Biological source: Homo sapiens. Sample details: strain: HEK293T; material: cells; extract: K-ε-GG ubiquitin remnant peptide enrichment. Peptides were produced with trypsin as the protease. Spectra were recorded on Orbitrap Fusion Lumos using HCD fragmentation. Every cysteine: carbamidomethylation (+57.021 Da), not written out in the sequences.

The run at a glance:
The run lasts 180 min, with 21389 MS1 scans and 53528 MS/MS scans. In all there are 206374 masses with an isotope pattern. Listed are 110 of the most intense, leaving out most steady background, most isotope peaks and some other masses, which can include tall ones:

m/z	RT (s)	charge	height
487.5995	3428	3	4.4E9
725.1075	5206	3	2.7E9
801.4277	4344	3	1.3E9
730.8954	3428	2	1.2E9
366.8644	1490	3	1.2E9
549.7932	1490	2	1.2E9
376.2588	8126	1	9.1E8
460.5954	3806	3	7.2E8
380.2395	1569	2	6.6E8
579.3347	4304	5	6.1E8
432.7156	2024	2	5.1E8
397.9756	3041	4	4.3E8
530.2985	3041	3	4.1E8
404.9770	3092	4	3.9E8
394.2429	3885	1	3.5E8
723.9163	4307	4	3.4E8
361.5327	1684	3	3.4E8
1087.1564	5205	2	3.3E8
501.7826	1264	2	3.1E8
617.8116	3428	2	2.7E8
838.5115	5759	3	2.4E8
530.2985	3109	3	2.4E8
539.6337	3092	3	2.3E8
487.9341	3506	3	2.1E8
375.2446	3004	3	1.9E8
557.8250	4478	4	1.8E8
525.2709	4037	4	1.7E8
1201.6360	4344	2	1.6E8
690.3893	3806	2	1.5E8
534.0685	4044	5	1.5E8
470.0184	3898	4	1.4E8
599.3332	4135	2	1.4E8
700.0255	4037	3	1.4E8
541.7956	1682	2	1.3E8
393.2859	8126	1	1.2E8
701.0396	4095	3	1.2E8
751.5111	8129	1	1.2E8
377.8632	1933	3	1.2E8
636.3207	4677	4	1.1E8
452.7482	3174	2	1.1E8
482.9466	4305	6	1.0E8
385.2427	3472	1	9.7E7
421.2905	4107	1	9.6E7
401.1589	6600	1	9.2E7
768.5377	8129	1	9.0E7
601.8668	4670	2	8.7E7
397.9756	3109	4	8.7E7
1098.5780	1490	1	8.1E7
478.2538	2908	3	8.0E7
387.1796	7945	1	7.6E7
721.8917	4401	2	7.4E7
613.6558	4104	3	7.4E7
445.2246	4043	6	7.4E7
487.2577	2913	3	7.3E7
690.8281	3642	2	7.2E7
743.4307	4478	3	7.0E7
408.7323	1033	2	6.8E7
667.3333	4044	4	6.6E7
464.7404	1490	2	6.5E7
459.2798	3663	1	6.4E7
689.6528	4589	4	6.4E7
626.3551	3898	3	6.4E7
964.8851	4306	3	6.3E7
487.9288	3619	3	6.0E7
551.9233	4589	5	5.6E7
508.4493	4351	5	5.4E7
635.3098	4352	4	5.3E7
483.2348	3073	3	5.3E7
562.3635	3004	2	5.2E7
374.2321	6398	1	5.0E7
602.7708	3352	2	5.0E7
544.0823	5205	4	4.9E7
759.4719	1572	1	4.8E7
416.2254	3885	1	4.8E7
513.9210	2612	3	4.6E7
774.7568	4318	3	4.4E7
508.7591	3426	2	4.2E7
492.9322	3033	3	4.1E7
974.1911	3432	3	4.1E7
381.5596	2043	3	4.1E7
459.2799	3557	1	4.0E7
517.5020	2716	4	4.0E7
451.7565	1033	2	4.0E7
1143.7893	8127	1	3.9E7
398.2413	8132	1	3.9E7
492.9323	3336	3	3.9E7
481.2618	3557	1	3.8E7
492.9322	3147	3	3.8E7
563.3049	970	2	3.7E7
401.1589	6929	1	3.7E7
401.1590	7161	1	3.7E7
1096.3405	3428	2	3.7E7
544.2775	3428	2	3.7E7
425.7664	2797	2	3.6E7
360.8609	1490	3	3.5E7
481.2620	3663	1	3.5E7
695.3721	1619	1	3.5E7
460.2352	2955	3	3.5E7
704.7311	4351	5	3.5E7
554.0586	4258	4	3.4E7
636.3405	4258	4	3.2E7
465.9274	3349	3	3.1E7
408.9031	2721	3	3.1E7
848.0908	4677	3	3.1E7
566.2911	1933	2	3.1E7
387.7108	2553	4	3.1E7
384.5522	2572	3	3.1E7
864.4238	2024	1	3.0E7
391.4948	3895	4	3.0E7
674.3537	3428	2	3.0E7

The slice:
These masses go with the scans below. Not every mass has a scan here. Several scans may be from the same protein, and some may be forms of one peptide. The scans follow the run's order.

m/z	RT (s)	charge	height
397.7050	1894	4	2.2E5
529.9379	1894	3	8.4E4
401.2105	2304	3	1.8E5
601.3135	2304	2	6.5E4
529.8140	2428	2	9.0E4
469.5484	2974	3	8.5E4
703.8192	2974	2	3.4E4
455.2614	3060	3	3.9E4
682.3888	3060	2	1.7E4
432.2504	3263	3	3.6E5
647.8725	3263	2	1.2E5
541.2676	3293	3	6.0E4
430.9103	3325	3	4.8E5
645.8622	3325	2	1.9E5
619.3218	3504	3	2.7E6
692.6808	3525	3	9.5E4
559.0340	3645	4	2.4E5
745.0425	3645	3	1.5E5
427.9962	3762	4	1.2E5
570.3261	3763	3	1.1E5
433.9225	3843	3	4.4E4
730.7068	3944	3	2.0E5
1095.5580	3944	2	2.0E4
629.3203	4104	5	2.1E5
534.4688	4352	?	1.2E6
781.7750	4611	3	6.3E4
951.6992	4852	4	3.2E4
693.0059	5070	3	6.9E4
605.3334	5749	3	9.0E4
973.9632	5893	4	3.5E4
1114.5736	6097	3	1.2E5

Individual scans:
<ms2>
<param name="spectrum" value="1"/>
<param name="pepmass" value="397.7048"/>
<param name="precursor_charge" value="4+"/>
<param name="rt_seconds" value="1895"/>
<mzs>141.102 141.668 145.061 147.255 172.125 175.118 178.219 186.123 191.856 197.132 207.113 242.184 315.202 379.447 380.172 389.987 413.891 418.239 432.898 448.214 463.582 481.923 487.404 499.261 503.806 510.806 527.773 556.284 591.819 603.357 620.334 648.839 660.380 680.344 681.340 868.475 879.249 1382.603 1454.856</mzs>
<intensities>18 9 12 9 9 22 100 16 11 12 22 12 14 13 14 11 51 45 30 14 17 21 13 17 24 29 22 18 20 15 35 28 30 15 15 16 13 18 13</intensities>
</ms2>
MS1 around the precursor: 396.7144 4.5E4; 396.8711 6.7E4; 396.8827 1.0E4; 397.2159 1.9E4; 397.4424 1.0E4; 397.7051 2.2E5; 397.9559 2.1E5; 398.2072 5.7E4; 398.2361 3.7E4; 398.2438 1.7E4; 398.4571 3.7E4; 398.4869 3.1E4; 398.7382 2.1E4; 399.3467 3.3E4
Best hit: GSFGKDQAHK(+114.04)GSVR
Match confidence: 0.95
Protein: WD repeat-containing protein 36 (WDR36, Q8NI36)
Assigned peaks:
145.06,b2+
175.12,y1+
413.89,y10+++
418.24,y4+
432.90,y11+++
481.92,y12+++
556.28,y9++
620.33,y10++
648.84,y11++
660.38,y5+
868.48,y7+

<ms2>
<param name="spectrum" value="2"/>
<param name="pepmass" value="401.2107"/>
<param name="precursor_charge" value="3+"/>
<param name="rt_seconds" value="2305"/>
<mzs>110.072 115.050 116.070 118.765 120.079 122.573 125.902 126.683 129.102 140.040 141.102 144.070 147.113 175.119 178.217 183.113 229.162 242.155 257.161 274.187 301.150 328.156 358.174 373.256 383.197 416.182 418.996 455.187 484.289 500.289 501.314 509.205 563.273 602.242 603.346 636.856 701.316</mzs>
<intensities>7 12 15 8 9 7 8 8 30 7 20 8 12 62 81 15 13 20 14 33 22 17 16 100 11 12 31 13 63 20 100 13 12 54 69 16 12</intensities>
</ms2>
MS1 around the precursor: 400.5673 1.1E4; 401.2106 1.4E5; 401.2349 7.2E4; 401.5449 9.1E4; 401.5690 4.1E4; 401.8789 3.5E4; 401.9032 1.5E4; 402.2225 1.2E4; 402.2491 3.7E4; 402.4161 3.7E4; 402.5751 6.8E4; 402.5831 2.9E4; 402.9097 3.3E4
Best hit: K(+114.04)DDEVQVVR
Match confidence: 0.99
Protein: Large ribosomal subunit protein uL24 (RPL26, P61254) (or a close relative)
Assigned peaks:
175.12,y1+
257.16,y2-NH3+
274.19,y2+
358.17,b2+
373.26,y3+
455.19,b3-H2O+
484.29,y4-NH3+
501.31,y4+
602.24,b4+
701.32,b5+

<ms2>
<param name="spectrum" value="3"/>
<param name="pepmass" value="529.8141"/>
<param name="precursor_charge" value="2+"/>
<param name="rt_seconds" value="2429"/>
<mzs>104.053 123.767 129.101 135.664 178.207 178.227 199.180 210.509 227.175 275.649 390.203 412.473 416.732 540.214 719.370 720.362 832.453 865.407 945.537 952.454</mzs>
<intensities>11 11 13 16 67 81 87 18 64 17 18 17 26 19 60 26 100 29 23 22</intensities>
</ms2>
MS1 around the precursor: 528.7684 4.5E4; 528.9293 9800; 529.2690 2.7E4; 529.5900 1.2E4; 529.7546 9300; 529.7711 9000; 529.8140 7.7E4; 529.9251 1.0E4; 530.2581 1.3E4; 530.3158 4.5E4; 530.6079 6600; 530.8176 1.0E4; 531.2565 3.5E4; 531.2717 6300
Best hit: LLLSK(+114.04)GADK
Match confidence: 0.70
Other candidates: LLLSEQLSR (prob. 0.25)
Protein: Myotrophin (MTPN, P58546), if the peptide is right
Assigned peaks (best match):
129.10,y1-H2O+
199.18,a2+
227.18,b2+
390.20,y4+
416.73,y7++
719.37,y6+
832.45,y7+
945.54,y8+

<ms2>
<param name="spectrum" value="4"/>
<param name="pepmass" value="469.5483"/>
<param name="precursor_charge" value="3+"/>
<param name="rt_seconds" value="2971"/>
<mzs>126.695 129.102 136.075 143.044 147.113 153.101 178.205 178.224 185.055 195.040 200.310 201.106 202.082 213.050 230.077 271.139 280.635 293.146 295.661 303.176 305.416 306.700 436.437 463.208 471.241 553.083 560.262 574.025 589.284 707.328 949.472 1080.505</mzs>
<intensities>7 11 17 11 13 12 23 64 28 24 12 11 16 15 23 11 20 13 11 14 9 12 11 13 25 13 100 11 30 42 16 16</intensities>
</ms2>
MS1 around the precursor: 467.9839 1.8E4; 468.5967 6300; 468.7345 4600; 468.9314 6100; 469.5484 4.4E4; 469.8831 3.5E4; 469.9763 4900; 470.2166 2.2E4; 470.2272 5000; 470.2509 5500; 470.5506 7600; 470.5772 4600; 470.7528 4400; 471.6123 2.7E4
Best hit: DNPMK(+114.04)FPCQR
Match confidence: 0.99
Protein: Complement C3 (C3, Q2UVX4, Bos taurus), a common contaminant
Assigned peaks:
202.08,a2+
213.05,b2-NH3+
230.08,b2+
280.64,y4++
303.18,y2+
463.21,y3+
471.24,internal PMK(+114.04)
560.26,y4+
589.28,y8++
707.33,y5+
949.47,y6+
1080.51,y7+

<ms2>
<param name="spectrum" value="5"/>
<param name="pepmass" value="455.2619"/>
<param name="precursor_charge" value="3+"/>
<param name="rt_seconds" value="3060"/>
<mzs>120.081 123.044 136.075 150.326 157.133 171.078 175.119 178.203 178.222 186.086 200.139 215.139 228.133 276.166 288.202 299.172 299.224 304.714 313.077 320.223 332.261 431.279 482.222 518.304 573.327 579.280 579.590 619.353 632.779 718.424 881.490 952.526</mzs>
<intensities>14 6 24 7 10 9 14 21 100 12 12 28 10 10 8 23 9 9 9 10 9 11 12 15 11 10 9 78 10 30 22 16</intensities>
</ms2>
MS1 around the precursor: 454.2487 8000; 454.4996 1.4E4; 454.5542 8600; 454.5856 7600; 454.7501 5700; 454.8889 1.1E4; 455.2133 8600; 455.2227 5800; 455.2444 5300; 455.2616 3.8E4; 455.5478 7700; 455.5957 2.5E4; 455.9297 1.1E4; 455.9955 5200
Best hit: IANLAYVTK(+114.04)TR
Match confidence: 0.99
Protein: Helicase MOV-10 (MOV10, Q9HCE1)
Assigned peaks:
136.08,immonium Y
157.13,a2+
175.12,y1+
186.09,internal AN
200.14,internal NL-CO
228.13,internal NL
276.17,y2+
299.17,b3+
518.30,y3+
619.35,y4+
718.42,y5+
881.49,y6+
952.53,y7+

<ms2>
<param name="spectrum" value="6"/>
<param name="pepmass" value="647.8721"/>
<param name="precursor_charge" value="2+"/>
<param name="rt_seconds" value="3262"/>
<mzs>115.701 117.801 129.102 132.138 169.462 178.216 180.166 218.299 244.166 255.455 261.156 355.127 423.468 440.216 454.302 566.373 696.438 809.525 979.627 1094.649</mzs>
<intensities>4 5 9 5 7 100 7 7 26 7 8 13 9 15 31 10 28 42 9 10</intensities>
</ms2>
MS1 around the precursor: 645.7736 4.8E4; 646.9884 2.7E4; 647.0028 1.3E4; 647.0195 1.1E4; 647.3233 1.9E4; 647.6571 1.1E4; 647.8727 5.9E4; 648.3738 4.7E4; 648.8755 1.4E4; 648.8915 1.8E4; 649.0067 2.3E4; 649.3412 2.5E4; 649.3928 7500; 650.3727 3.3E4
Best hit: EADGILK(+114.04)PLPK
Match confidence: 0.99
Protein: Alanine--tRNA ligase, cytoplasmic (AARS1, P49588)
Assigned peaks:
129.10,y1-H2O+
244.17,y2+
355.13,b4-H2O+
454.30,y4+
696.44,y5+
809.53,y6+
979.63,y8+
1094.65,y9+

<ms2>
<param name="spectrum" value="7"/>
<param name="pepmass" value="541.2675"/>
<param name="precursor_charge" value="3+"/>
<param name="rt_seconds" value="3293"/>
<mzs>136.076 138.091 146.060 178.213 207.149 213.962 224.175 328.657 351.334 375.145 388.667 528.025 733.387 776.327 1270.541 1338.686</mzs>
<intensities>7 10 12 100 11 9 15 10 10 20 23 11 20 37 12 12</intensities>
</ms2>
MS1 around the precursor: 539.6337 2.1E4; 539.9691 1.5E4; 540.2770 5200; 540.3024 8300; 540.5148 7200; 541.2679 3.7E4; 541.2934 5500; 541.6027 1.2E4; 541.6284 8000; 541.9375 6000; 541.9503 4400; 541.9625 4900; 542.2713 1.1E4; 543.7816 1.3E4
Best hit: K(+114.04)ETLFIPCENEK
Match confidence: 0.60
Protein: Peptide-N(4)-(N-acetyl-beta-glucosaminyl)asparagine amidase (NGLY1, Q96IV0), if the peptide is right
Assigned peaks:
388.67,y6++
733.39,b5+
776.33,y6+

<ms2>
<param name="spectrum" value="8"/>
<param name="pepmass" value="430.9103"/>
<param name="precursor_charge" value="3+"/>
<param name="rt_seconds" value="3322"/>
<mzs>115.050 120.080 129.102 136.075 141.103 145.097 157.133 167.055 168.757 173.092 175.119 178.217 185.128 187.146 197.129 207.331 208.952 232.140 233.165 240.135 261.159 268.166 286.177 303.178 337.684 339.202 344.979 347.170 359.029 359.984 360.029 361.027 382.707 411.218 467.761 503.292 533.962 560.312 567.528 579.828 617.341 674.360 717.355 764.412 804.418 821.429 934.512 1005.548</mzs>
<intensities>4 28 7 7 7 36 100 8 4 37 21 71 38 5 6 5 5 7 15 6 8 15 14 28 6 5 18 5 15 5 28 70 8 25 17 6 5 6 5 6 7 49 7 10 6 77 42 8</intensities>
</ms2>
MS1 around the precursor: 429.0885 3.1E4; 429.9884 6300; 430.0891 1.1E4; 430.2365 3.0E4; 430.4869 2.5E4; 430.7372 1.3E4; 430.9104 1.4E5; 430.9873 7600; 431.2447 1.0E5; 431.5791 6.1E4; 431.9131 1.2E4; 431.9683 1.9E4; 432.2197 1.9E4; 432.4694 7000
Best hit: ALTALFK(+114.04)EQR
Match confidence: 0.99
Protein: Ataxin-10 (ATXN10, Q9UBB4)
Assigned peaks:
120.08,immonium F
145.10,internal TA-CO
157.13,a2+
173.09,internal TA
175.12,y1+
185.13,b2+
233.17,internal LF-CO
261.16,internal LF
268.17,b3-H2O+
286.18,b3+
303.18,y2+
337.68,y4++
339.20,b4-H2O+
411.22,y5++
467.76,y6++
674.36,y4+
821.43,y5+
934.51,y6+
1005.55,y7+

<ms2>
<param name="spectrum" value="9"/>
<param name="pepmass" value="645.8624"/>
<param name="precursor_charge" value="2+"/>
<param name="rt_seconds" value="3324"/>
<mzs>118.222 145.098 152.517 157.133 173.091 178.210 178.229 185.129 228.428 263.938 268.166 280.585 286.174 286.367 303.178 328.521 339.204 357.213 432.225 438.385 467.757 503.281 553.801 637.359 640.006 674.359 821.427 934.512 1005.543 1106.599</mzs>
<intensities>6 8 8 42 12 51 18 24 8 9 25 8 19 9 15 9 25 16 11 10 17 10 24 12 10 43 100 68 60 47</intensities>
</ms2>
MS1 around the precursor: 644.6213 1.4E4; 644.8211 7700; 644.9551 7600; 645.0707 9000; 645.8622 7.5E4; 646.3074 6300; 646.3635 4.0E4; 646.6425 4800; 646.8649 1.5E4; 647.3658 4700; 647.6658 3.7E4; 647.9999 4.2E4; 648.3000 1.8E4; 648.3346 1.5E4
The same neutral mass as scan 8, at another charge and at about the same time. Recurring here: scan 8's b2+, b3+, y2+, y4+, y5+, y6+, y6++ and y7+.
Best hit: ALTALFK(+114.04)EQR
Match confidence: 0.99
Protein: Ataxin-10 (ATXN10, Q9UBB4)
Assigned peaks:
145.10,internal TA-CO
157.13,a2+
173.09,internal TA
185.13,b2+
268.17,b3-H2O+
286.17,b3+
303.18,y2+
339.20,b4-H2O+
357.21,b4+
432.23,y3+
467.76,y6++
503.28,y7++
553.80,y8++
637.36,precursor-NH3++
674.36,y4+
821.43,y5+
934.51,y6+
1005.54,y7+
1106.60,y8+

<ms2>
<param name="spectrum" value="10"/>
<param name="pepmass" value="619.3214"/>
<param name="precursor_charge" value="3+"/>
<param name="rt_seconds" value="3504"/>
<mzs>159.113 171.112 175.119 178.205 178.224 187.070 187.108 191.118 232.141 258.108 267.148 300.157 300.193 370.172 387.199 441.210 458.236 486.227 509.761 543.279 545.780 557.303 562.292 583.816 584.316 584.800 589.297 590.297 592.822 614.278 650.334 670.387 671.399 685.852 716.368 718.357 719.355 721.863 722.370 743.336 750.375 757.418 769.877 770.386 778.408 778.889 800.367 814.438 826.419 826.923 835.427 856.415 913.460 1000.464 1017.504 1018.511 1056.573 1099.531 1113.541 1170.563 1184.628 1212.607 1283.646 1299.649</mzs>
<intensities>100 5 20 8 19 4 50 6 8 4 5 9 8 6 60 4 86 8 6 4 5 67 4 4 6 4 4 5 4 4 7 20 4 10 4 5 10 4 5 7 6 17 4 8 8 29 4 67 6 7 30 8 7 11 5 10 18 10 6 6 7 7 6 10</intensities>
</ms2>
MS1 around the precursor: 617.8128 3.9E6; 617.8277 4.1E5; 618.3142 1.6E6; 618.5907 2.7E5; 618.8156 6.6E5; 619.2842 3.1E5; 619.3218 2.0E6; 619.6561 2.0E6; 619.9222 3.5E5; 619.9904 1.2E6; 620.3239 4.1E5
Best hit: SVLGEADQK(+114.04)GSLVAPDR
Match confidence: 0.99
Protein: Alanine--tRNA ligase, cytoplasmic (AARS1, P49588)
Assigned peaks:
159.11,a2+
171.11,internal LG
175.12,y1+
187.07,internal GE
187.11,b2+
258.11,internal GEA
300.16,internal LGE
300.19,b3+
370.17,y3-NH3+
387.20,y3+
441.21,y4-NH3+
458.24,y4+
486.23,internal DQK(+114.04)
583.82,y10-H2O++
584.32,y10-NH3++
592.82,y10++
650.33,b12++
670.39,y6+
685.85,y12++
750.38,y13++
757.42,y7+
769.88,y14-H2O++
778.89,y14++
800.37,b8+
814.44,y8+
826.42,y15-H2O++
826.92,y15-NH3++
835.43,y15++
1056.57,y9+
1099.53,b10+
1184.63,y10+
1299.65,b12+

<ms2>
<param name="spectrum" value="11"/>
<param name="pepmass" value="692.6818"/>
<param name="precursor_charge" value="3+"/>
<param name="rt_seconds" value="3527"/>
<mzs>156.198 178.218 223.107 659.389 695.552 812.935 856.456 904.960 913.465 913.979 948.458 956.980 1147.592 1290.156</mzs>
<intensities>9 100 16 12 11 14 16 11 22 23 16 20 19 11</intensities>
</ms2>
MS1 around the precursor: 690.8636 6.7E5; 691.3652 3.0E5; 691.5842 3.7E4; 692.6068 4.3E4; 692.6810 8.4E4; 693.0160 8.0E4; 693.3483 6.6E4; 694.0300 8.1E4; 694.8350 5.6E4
Best hit: YSNSALGHVNCTIK(+114.04)ELR
Match confidence: 0.90
Protein: Isoform B of Reticulon-4 (RTN4, Q9NQC3-2) (or a close relative)
Assigned peaks:
223.11,a2+
659.39,y4+
812.94,y13++
856.46,y14++
904.96,y15-NH3++
913.47,y15++
948.46,y16-NH3++
956.98,y16++
1147.59,y8+

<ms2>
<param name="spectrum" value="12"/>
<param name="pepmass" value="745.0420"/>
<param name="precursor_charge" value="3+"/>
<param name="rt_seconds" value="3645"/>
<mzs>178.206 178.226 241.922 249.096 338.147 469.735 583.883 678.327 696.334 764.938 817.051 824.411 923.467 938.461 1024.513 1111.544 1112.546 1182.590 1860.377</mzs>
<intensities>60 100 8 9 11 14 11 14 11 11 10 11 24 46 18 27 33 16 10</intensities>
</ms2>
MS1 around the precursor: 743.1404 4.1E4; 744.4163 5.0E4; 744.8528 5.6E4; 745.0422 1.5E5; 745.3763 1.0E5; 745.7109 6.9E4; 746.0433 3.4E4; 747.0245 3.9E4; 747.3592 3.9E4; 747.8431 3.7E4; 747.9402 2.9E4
Best hit: AEHASSLLELASTTK(+114.04)CSSVK
Match confidence: 0.90
Protein: E3 ubiquitin-protein ligase UBR4 (UBR4, Q5T4S7)
Assigned peaks:
338.15,b3+
469.74,b9++
678.33,b7-H2O+
696.33,b7+
923.47,y7+
938.46,b9+
1024.51,y8+
1111.54,y9+
1112.55,y9+ 13C
1182.59,y10+

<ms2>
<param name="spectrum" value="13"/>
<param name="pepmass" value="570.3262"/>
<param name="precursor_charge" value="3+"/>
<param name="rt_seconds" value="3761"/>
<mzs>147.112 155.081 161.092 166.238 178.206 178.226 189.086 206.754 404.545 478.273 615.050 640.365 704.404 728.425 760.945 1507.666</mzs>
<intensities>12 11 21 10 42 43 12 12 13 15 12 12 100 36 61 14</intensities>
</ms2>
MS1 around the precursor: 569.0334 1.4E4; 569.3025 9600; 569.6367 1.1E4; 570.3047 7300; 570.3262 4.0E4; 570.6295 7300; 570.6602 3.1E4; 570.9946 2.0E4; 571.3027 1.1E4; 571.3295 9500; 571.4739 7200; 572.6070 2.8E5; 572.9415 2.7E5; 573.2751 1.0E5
Best hit: STIGAYFLKPK(+114.04)ELK
Match confidence: 0.90
Protein: WD repeat-containing protein 36 (WDR36, Q8NI36)
Assigned peaks:
147.11,y1+
161.09,a2+
189.09,b2+
640.37,y9++
704.40,y11++
728.43,y5+
760.95,y12++

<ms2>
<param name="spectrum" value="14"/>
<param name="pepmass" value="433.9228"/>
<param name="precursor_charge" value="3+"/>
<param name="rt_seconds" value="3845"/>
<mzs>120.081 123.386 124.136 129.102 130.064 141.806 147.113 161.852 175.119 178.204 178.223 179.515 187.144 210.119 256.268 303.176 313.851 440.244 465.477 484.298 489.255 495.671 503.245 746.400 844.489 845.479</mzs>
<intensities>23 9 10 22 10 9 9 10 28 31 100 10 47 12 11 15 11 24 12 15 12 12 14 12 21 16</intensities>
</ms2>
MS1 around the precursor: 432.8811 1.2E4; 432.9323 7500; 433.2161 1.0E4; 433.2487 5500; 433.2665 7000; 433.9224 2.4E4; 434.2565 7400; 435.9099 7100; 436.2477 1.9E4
Best hit: none found

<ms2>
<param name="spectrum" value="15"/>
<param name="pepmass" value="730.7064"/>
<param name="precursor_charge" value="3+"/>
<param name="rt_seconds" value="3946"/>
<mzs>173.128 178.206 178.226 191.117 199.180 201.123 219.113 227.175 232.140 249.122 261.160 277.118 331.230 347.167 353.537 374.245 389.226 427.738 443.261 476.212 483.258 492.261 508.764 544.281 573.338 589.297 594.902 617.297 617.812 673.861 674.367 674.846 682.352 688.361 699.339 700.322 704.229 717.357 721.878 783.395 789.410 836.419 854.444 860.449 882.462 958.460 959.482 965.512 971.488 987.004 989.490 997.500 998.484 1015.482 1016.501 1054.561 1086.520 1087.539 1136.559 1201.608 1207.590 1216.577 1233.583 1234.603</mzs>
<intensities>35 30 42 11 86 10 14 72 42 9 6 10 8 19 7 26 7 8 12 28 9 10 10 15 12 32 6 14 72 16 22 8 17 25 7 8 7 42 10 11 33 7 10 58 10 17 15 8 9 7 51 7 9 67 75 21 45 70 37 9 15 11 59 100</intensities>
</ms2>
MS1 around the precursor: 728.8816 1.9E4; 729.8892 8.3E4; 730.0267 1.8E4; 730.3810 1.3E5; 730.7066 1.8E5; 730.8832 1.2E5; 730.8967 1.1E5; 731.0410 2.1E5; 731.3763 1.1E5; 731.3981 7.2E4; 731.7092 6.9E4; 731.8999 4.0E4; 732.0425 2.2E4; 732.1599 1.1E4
Best hit: TVK(+114.04)GPDGLTAFEATDNQAIK
Match confidence: 0.99
Protein: Myotrophin (MTPN, P58546)
Assigned peaks:
173.13,a2+
201.12,b2+
331.23,y3+
443.26,b3+
483.26,b4-NH3+
492.26,b9++
573.34,y5+
688.36,y6+
789.41,y7+
860.45,y8+
882.46,b8+
965.51,b9-H2O+
971.49,y9-H2O+
989.49,y9+
1054.56,b10+
1136.56,y10+
1201.61,b11+
1207.59,y11+

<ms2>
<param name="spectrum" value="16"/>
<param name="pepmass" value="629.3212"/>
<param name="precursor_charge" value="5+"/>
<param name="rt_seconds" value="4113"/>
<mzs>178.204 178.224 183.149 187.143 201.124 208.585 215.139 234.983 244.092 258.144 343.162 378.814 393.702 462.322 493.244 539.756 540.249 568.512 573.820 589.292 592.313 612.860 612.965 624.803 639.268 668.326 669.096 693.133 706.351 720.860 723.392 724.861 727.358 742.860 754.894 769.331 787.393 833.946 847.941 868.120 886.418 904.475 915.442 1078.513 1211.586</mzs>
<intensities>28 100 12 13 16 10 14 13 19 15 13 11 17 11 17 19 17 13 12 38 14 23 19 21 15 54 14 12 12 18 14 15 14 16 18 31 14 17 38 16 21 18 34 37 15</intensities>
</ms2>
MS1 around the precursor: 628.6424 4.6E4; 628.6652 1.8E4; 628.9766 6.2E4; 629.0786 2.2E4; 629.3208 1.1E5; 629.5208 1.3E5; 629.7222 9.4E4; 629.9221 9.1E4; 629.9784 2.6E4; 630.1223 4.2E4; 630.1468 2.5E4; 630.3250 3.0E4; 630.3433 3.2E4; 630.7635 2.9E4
Best hit: GADINAPDK(+114.04)HHITPLLSAVYEGHVSCVK
Match confidence: 0.90
Protein: Myotrophin (MTPN, P58546)
Assigned peaks:
244.09,b3+
258.14,internal SAV
343.16,internal DIN
393.70,y7++
493.24,y4+
539.76,y9++
589.29,y10++
592.31,y5+
624.80,y11++
668.33,y12++
724.86,y13++
742.86,b13++
847.94,b15++
904.48,b16++
915.44,y8+
1078.51,y9+

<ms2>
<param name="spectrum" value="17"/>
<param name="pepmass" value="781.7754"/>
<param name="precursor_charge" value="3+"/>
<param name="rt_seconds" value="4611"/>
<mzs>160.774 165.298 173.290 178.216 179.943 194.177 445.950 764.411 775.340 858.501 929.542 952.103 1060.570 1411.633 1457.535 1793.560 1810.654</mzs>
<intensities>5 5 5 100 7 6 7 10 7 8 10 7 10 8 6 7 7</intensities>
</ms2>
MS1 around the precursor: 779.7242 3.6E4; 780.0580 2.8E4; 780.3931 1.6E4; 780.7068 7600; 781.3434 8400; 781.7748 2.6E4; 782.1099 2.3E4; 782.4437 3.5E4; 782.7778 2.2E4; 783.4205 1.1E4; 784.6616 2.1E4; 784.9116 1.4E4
Best hit: KLTPITYPQGLAMAK(+114.04)EIGAVK
Match confidence: 0.55
Protein: Ras-related C3 botulinum toxin substrate 1 (RAC1, P63000), if the peptide is right
Assigned peaks:
858.50,y7+
929.54,y8+
1060.57,y9+

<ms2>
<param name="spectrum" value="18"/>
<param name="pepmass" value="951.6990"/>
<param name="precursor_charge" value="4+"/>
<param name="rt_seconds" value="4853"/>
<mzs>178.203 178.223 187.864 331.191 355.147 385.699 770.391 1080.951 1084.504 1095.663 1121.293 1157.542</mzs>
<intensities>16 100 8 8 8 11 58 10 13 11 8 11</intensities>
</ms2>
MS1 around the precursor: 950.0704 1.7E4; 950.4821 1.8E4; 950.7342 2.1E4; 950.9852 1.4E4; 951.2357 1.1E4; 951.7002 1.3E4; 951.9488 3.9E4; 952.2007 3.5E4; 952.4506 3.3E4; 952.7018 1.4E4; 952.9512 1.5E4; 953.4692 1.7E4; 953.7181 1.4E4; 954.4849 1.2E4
Best hit: MHSPQTSAMLFTVDNEAGK(+114.04)ITCLCQVPQNAANR
Match confidence: 0.60
Protein: Alanine--tRNA ligase, cytoplasmic (AARS1, P49588), if the peptide is right
Assigned peaks:
385.70,y7++
770.39,y7+
1084.50,b10+
1157.54,y10+

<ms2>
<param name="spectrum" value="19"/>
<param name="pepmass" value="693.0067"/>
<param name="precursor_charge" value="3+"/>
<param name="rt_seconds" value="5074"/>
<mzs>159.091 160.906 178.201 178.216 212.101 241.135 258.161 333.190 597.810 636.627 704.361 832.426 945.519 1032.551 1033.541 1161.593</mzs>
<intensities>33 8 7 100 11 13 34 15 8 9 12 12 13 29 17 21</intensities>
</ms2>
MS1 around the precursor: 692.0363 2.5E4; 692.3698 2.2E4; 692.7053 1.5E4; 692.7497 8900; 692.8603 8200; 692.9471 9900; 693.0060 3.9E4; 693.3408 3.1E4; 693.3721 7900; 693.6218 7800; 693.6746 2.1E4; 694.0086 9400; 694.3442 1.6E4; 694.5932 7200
Best hit: WVEVDTWESLQK(+114.04)EWK
Match confidence: 0.90
Protein: Nicotinamide/nicotinic acid mononucleotide adenylyltransferase 1 (NMNAT1, Q9HAN9)
Assigned peaks:
159.09,immonium W
258.16,a2+
333.19,y2+
704.36,y4+
832.43,y5+
945.52,y6+
1032.55,y7+
1161.59,y8+

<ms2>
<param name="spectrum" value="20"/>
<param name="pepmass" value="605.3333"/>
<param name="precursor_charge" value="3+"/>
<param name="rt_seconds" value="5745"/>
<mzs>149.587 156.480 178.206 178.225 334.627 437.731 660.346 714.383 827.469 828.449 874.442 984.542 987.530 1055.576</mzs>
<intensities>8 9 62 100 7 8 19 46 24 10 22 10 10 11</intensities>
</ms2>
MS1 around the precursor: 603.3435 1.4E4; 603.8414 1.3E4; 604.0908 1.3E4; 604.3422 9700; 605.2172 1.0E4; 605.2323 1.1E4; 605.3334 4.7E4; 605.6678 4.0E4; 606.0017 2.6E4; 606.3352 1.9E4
Best hit: K(+114.04)AAQFVDLLGYFSLK
Match confidence: 0.90
Protein: E3 ubiquitin-protein ligase UBR4 (UBR4, Q5T4S7)
Assigned peaks:
437.73,b7++
660.35,b5+
714.38,y6+
827.47,y7+
874.44,b7+
987.53,b8+
1055.58,y9+

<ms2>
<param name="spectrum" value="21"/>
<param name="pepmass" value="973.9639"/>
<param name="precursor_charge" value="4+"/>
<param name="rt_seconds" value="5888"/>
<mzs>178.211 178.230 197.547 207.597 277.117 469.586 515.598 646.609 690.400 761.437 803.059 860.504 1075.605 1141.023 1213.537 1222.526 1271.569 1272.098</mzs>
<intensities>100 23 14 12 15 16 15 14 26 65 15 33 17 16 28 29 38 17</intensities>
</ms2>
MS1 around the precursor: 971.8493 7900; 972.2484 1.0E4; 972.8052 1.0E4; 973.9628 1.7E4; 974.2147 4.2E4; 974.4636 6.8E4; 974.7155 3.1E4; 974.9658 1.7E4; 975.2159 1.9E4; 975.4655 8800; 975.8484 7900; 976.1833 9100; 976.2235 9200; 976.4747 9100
Best hit: GLEVTDDSPK(+114.04)YNYHLDSSGSYVFENTVATVMALR
Match confidence: 0.60
Protein: Alanine--tRNA ligase, cytoplasmic (AARS1, P49588), if the peptide is right
Assigned peaks:
277.12,internal FE
690.40,y6+
761.44,y7+
860.50,y8+
1075.61,y10+
1213.54,b21-NH3++
1271.57,b22++

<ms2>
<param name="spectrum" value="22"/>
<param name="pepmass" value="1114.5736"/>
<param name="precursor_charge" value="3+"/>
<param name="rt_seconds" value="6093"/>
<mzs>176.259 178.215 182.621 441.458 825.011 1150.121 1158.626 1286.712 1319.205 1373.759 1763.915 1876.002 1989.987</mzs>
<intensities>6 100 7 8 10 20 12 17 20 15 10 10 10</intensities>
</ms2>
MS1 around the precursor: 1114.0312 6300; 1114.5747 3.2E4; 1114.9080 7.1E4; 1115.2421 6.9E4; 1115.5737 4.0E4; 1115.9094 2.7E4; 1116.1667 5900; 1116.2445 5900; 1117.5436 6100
Best hit: QFIDSNPNQPLVILEMESGASAK(+114.04)ALNEALK
Match confidence: 0.45
Other candidates: QFIDSNPNQPLVILEMESGASAKALNEALK(+114.04) (prob. 0.10)
Protein: Alanine--tRNA ligase, cytoplasmic (AARS1, P49588), if the peptide is right
Assigned peaks (best match):
1158.63,y10+
1286.71,y12+
1319.21,y24++
1373.76,y13+

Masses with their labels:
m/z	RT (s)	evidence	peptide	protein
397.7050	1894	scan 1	GSFGKDQAHK(+114.04)GSVR	WDR36
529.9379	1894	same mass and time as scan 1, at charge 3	GSFGKDQAHK(+114.04)GSVR	WDR36
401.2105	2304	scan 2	K(+114.04)DDEVQVVR	RPL26 (or a close relative)
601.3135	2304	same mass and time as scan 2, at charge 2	K(+114.04)DDEVQVVR	RPL26 (or a close relative)
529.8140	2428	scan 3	LLLSK(+114.04)GADK (uncertain)	MTPN, if the peptide is right
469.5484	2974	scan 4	DNPMK(+114.04)FPCQR	C3 of Bos taurus, a contaminant
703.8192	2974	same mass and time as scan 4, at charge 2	DNPMK(+114.04)FPCQR	C3 of Bos taurus, a contaminant
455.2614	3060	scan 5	IANLAYVTK(+114.04)TR	MOV10
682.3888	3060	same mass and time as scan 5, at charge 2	IANLAYVTK(+114.04)TR	MOV10
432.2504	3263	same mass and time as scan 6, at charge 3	EADGILK(+114.04)PLPK	AARS1
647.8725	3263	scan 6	EADGILK(+114.04)PLPK	AARS1
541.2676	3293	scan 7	K(+114.04)ETLFIPCENEK (uncertain)	NGLY1, if the peptide is right
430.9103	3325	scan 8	ALTALFK(+114.04)EQR	ATXN10
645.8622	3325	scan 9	ALTALFK(+114.04)EQR	ATXN10
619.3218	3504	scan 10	SVLGEADQK(+114.04)GSLVAPDR	AARS1
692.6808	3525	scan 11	YSNSALGHVNCTIK(+114.04)ELR	RTN4 (or a close relative)
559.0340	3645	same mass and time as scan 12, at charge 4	AEHASSLLELASTTK(+114.04)CSSVK	UBR4
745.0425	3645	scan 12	AEHASSLLELASTTK(+114.04)CSSVK	UBR4
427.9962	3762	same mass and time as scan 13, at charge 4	STIGAYFLKPK(+114.04)ELK	WDR36
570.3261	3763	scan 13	STIGAYFLKPK(+114.04)ELK	WDR36
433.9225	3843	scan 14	unknown	-
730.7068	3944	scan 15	TVK(+114.04)GPDGLTAFEATDNQAIK	MTPN
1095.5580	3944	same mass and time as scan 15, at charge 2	TVK(+114.04)GPDGLTAFEATDNQAIK	MTPN
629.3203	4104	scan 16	GADINAPDK(+114.04)HHITPLLSAVYEGHVSCVK	MTPN
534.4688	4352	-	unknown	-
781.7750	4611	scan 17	KLTPITYPQGLAMAK(+114.04)EIGAVK (uncertain)	RAC1, if the peptide is right
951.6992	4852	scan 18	MHSPQTSAMLFTVDNEAGK(+114.04)ITCLCQVPQNAANR (uncertain)	AARS1, if the peptide is right
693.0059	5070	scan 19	WVEVDTWESLQK(+114.04)EWK	NMNAT1
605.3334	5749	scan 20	K(+114.04)AAQFVDLLGYFSLK	UBR4
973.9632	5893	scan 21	GLEVTDDSPK(+114.04)YNYHLDSSGSYVFENTVATVMALR (uncertain)	AARS1, if the peptide is right
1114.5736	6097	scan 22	QFIDSNPNQPLVILEMESGASAK(+114.04)ALNEALK (only a guess)	AARS1, if the peptide is right

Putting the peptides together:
- Scans 1 and 13: 2 peptides of WD repeat-containing protein 36 (WDR36, Q8NI36). These scans cover residues 422-435 and 474-487 of its 895 residues.
- Scans 6 and 10: 2 peptides of Alanine--tRNA ligase, cytoplasmic (AARS1, P49588). These scans cover residues 225-235 and 617-633 of its 968 residues. Scans 18, 21 and 22 may belong here too.
- Scans 12 and 20: 2 peptides of E3 ubiquitin-protein ligase UBR4 (UBR4, Q5T4S7). These scans cover residues 1065-1084 and 3464-3478 of its 5183 residues.
- Scans 15 and 16: 2 peptides of Myotrophin (MTPN, P58546). These scans cover residues 58-85 and 95-114 of its 118 residues. Scan 3 may belong here too.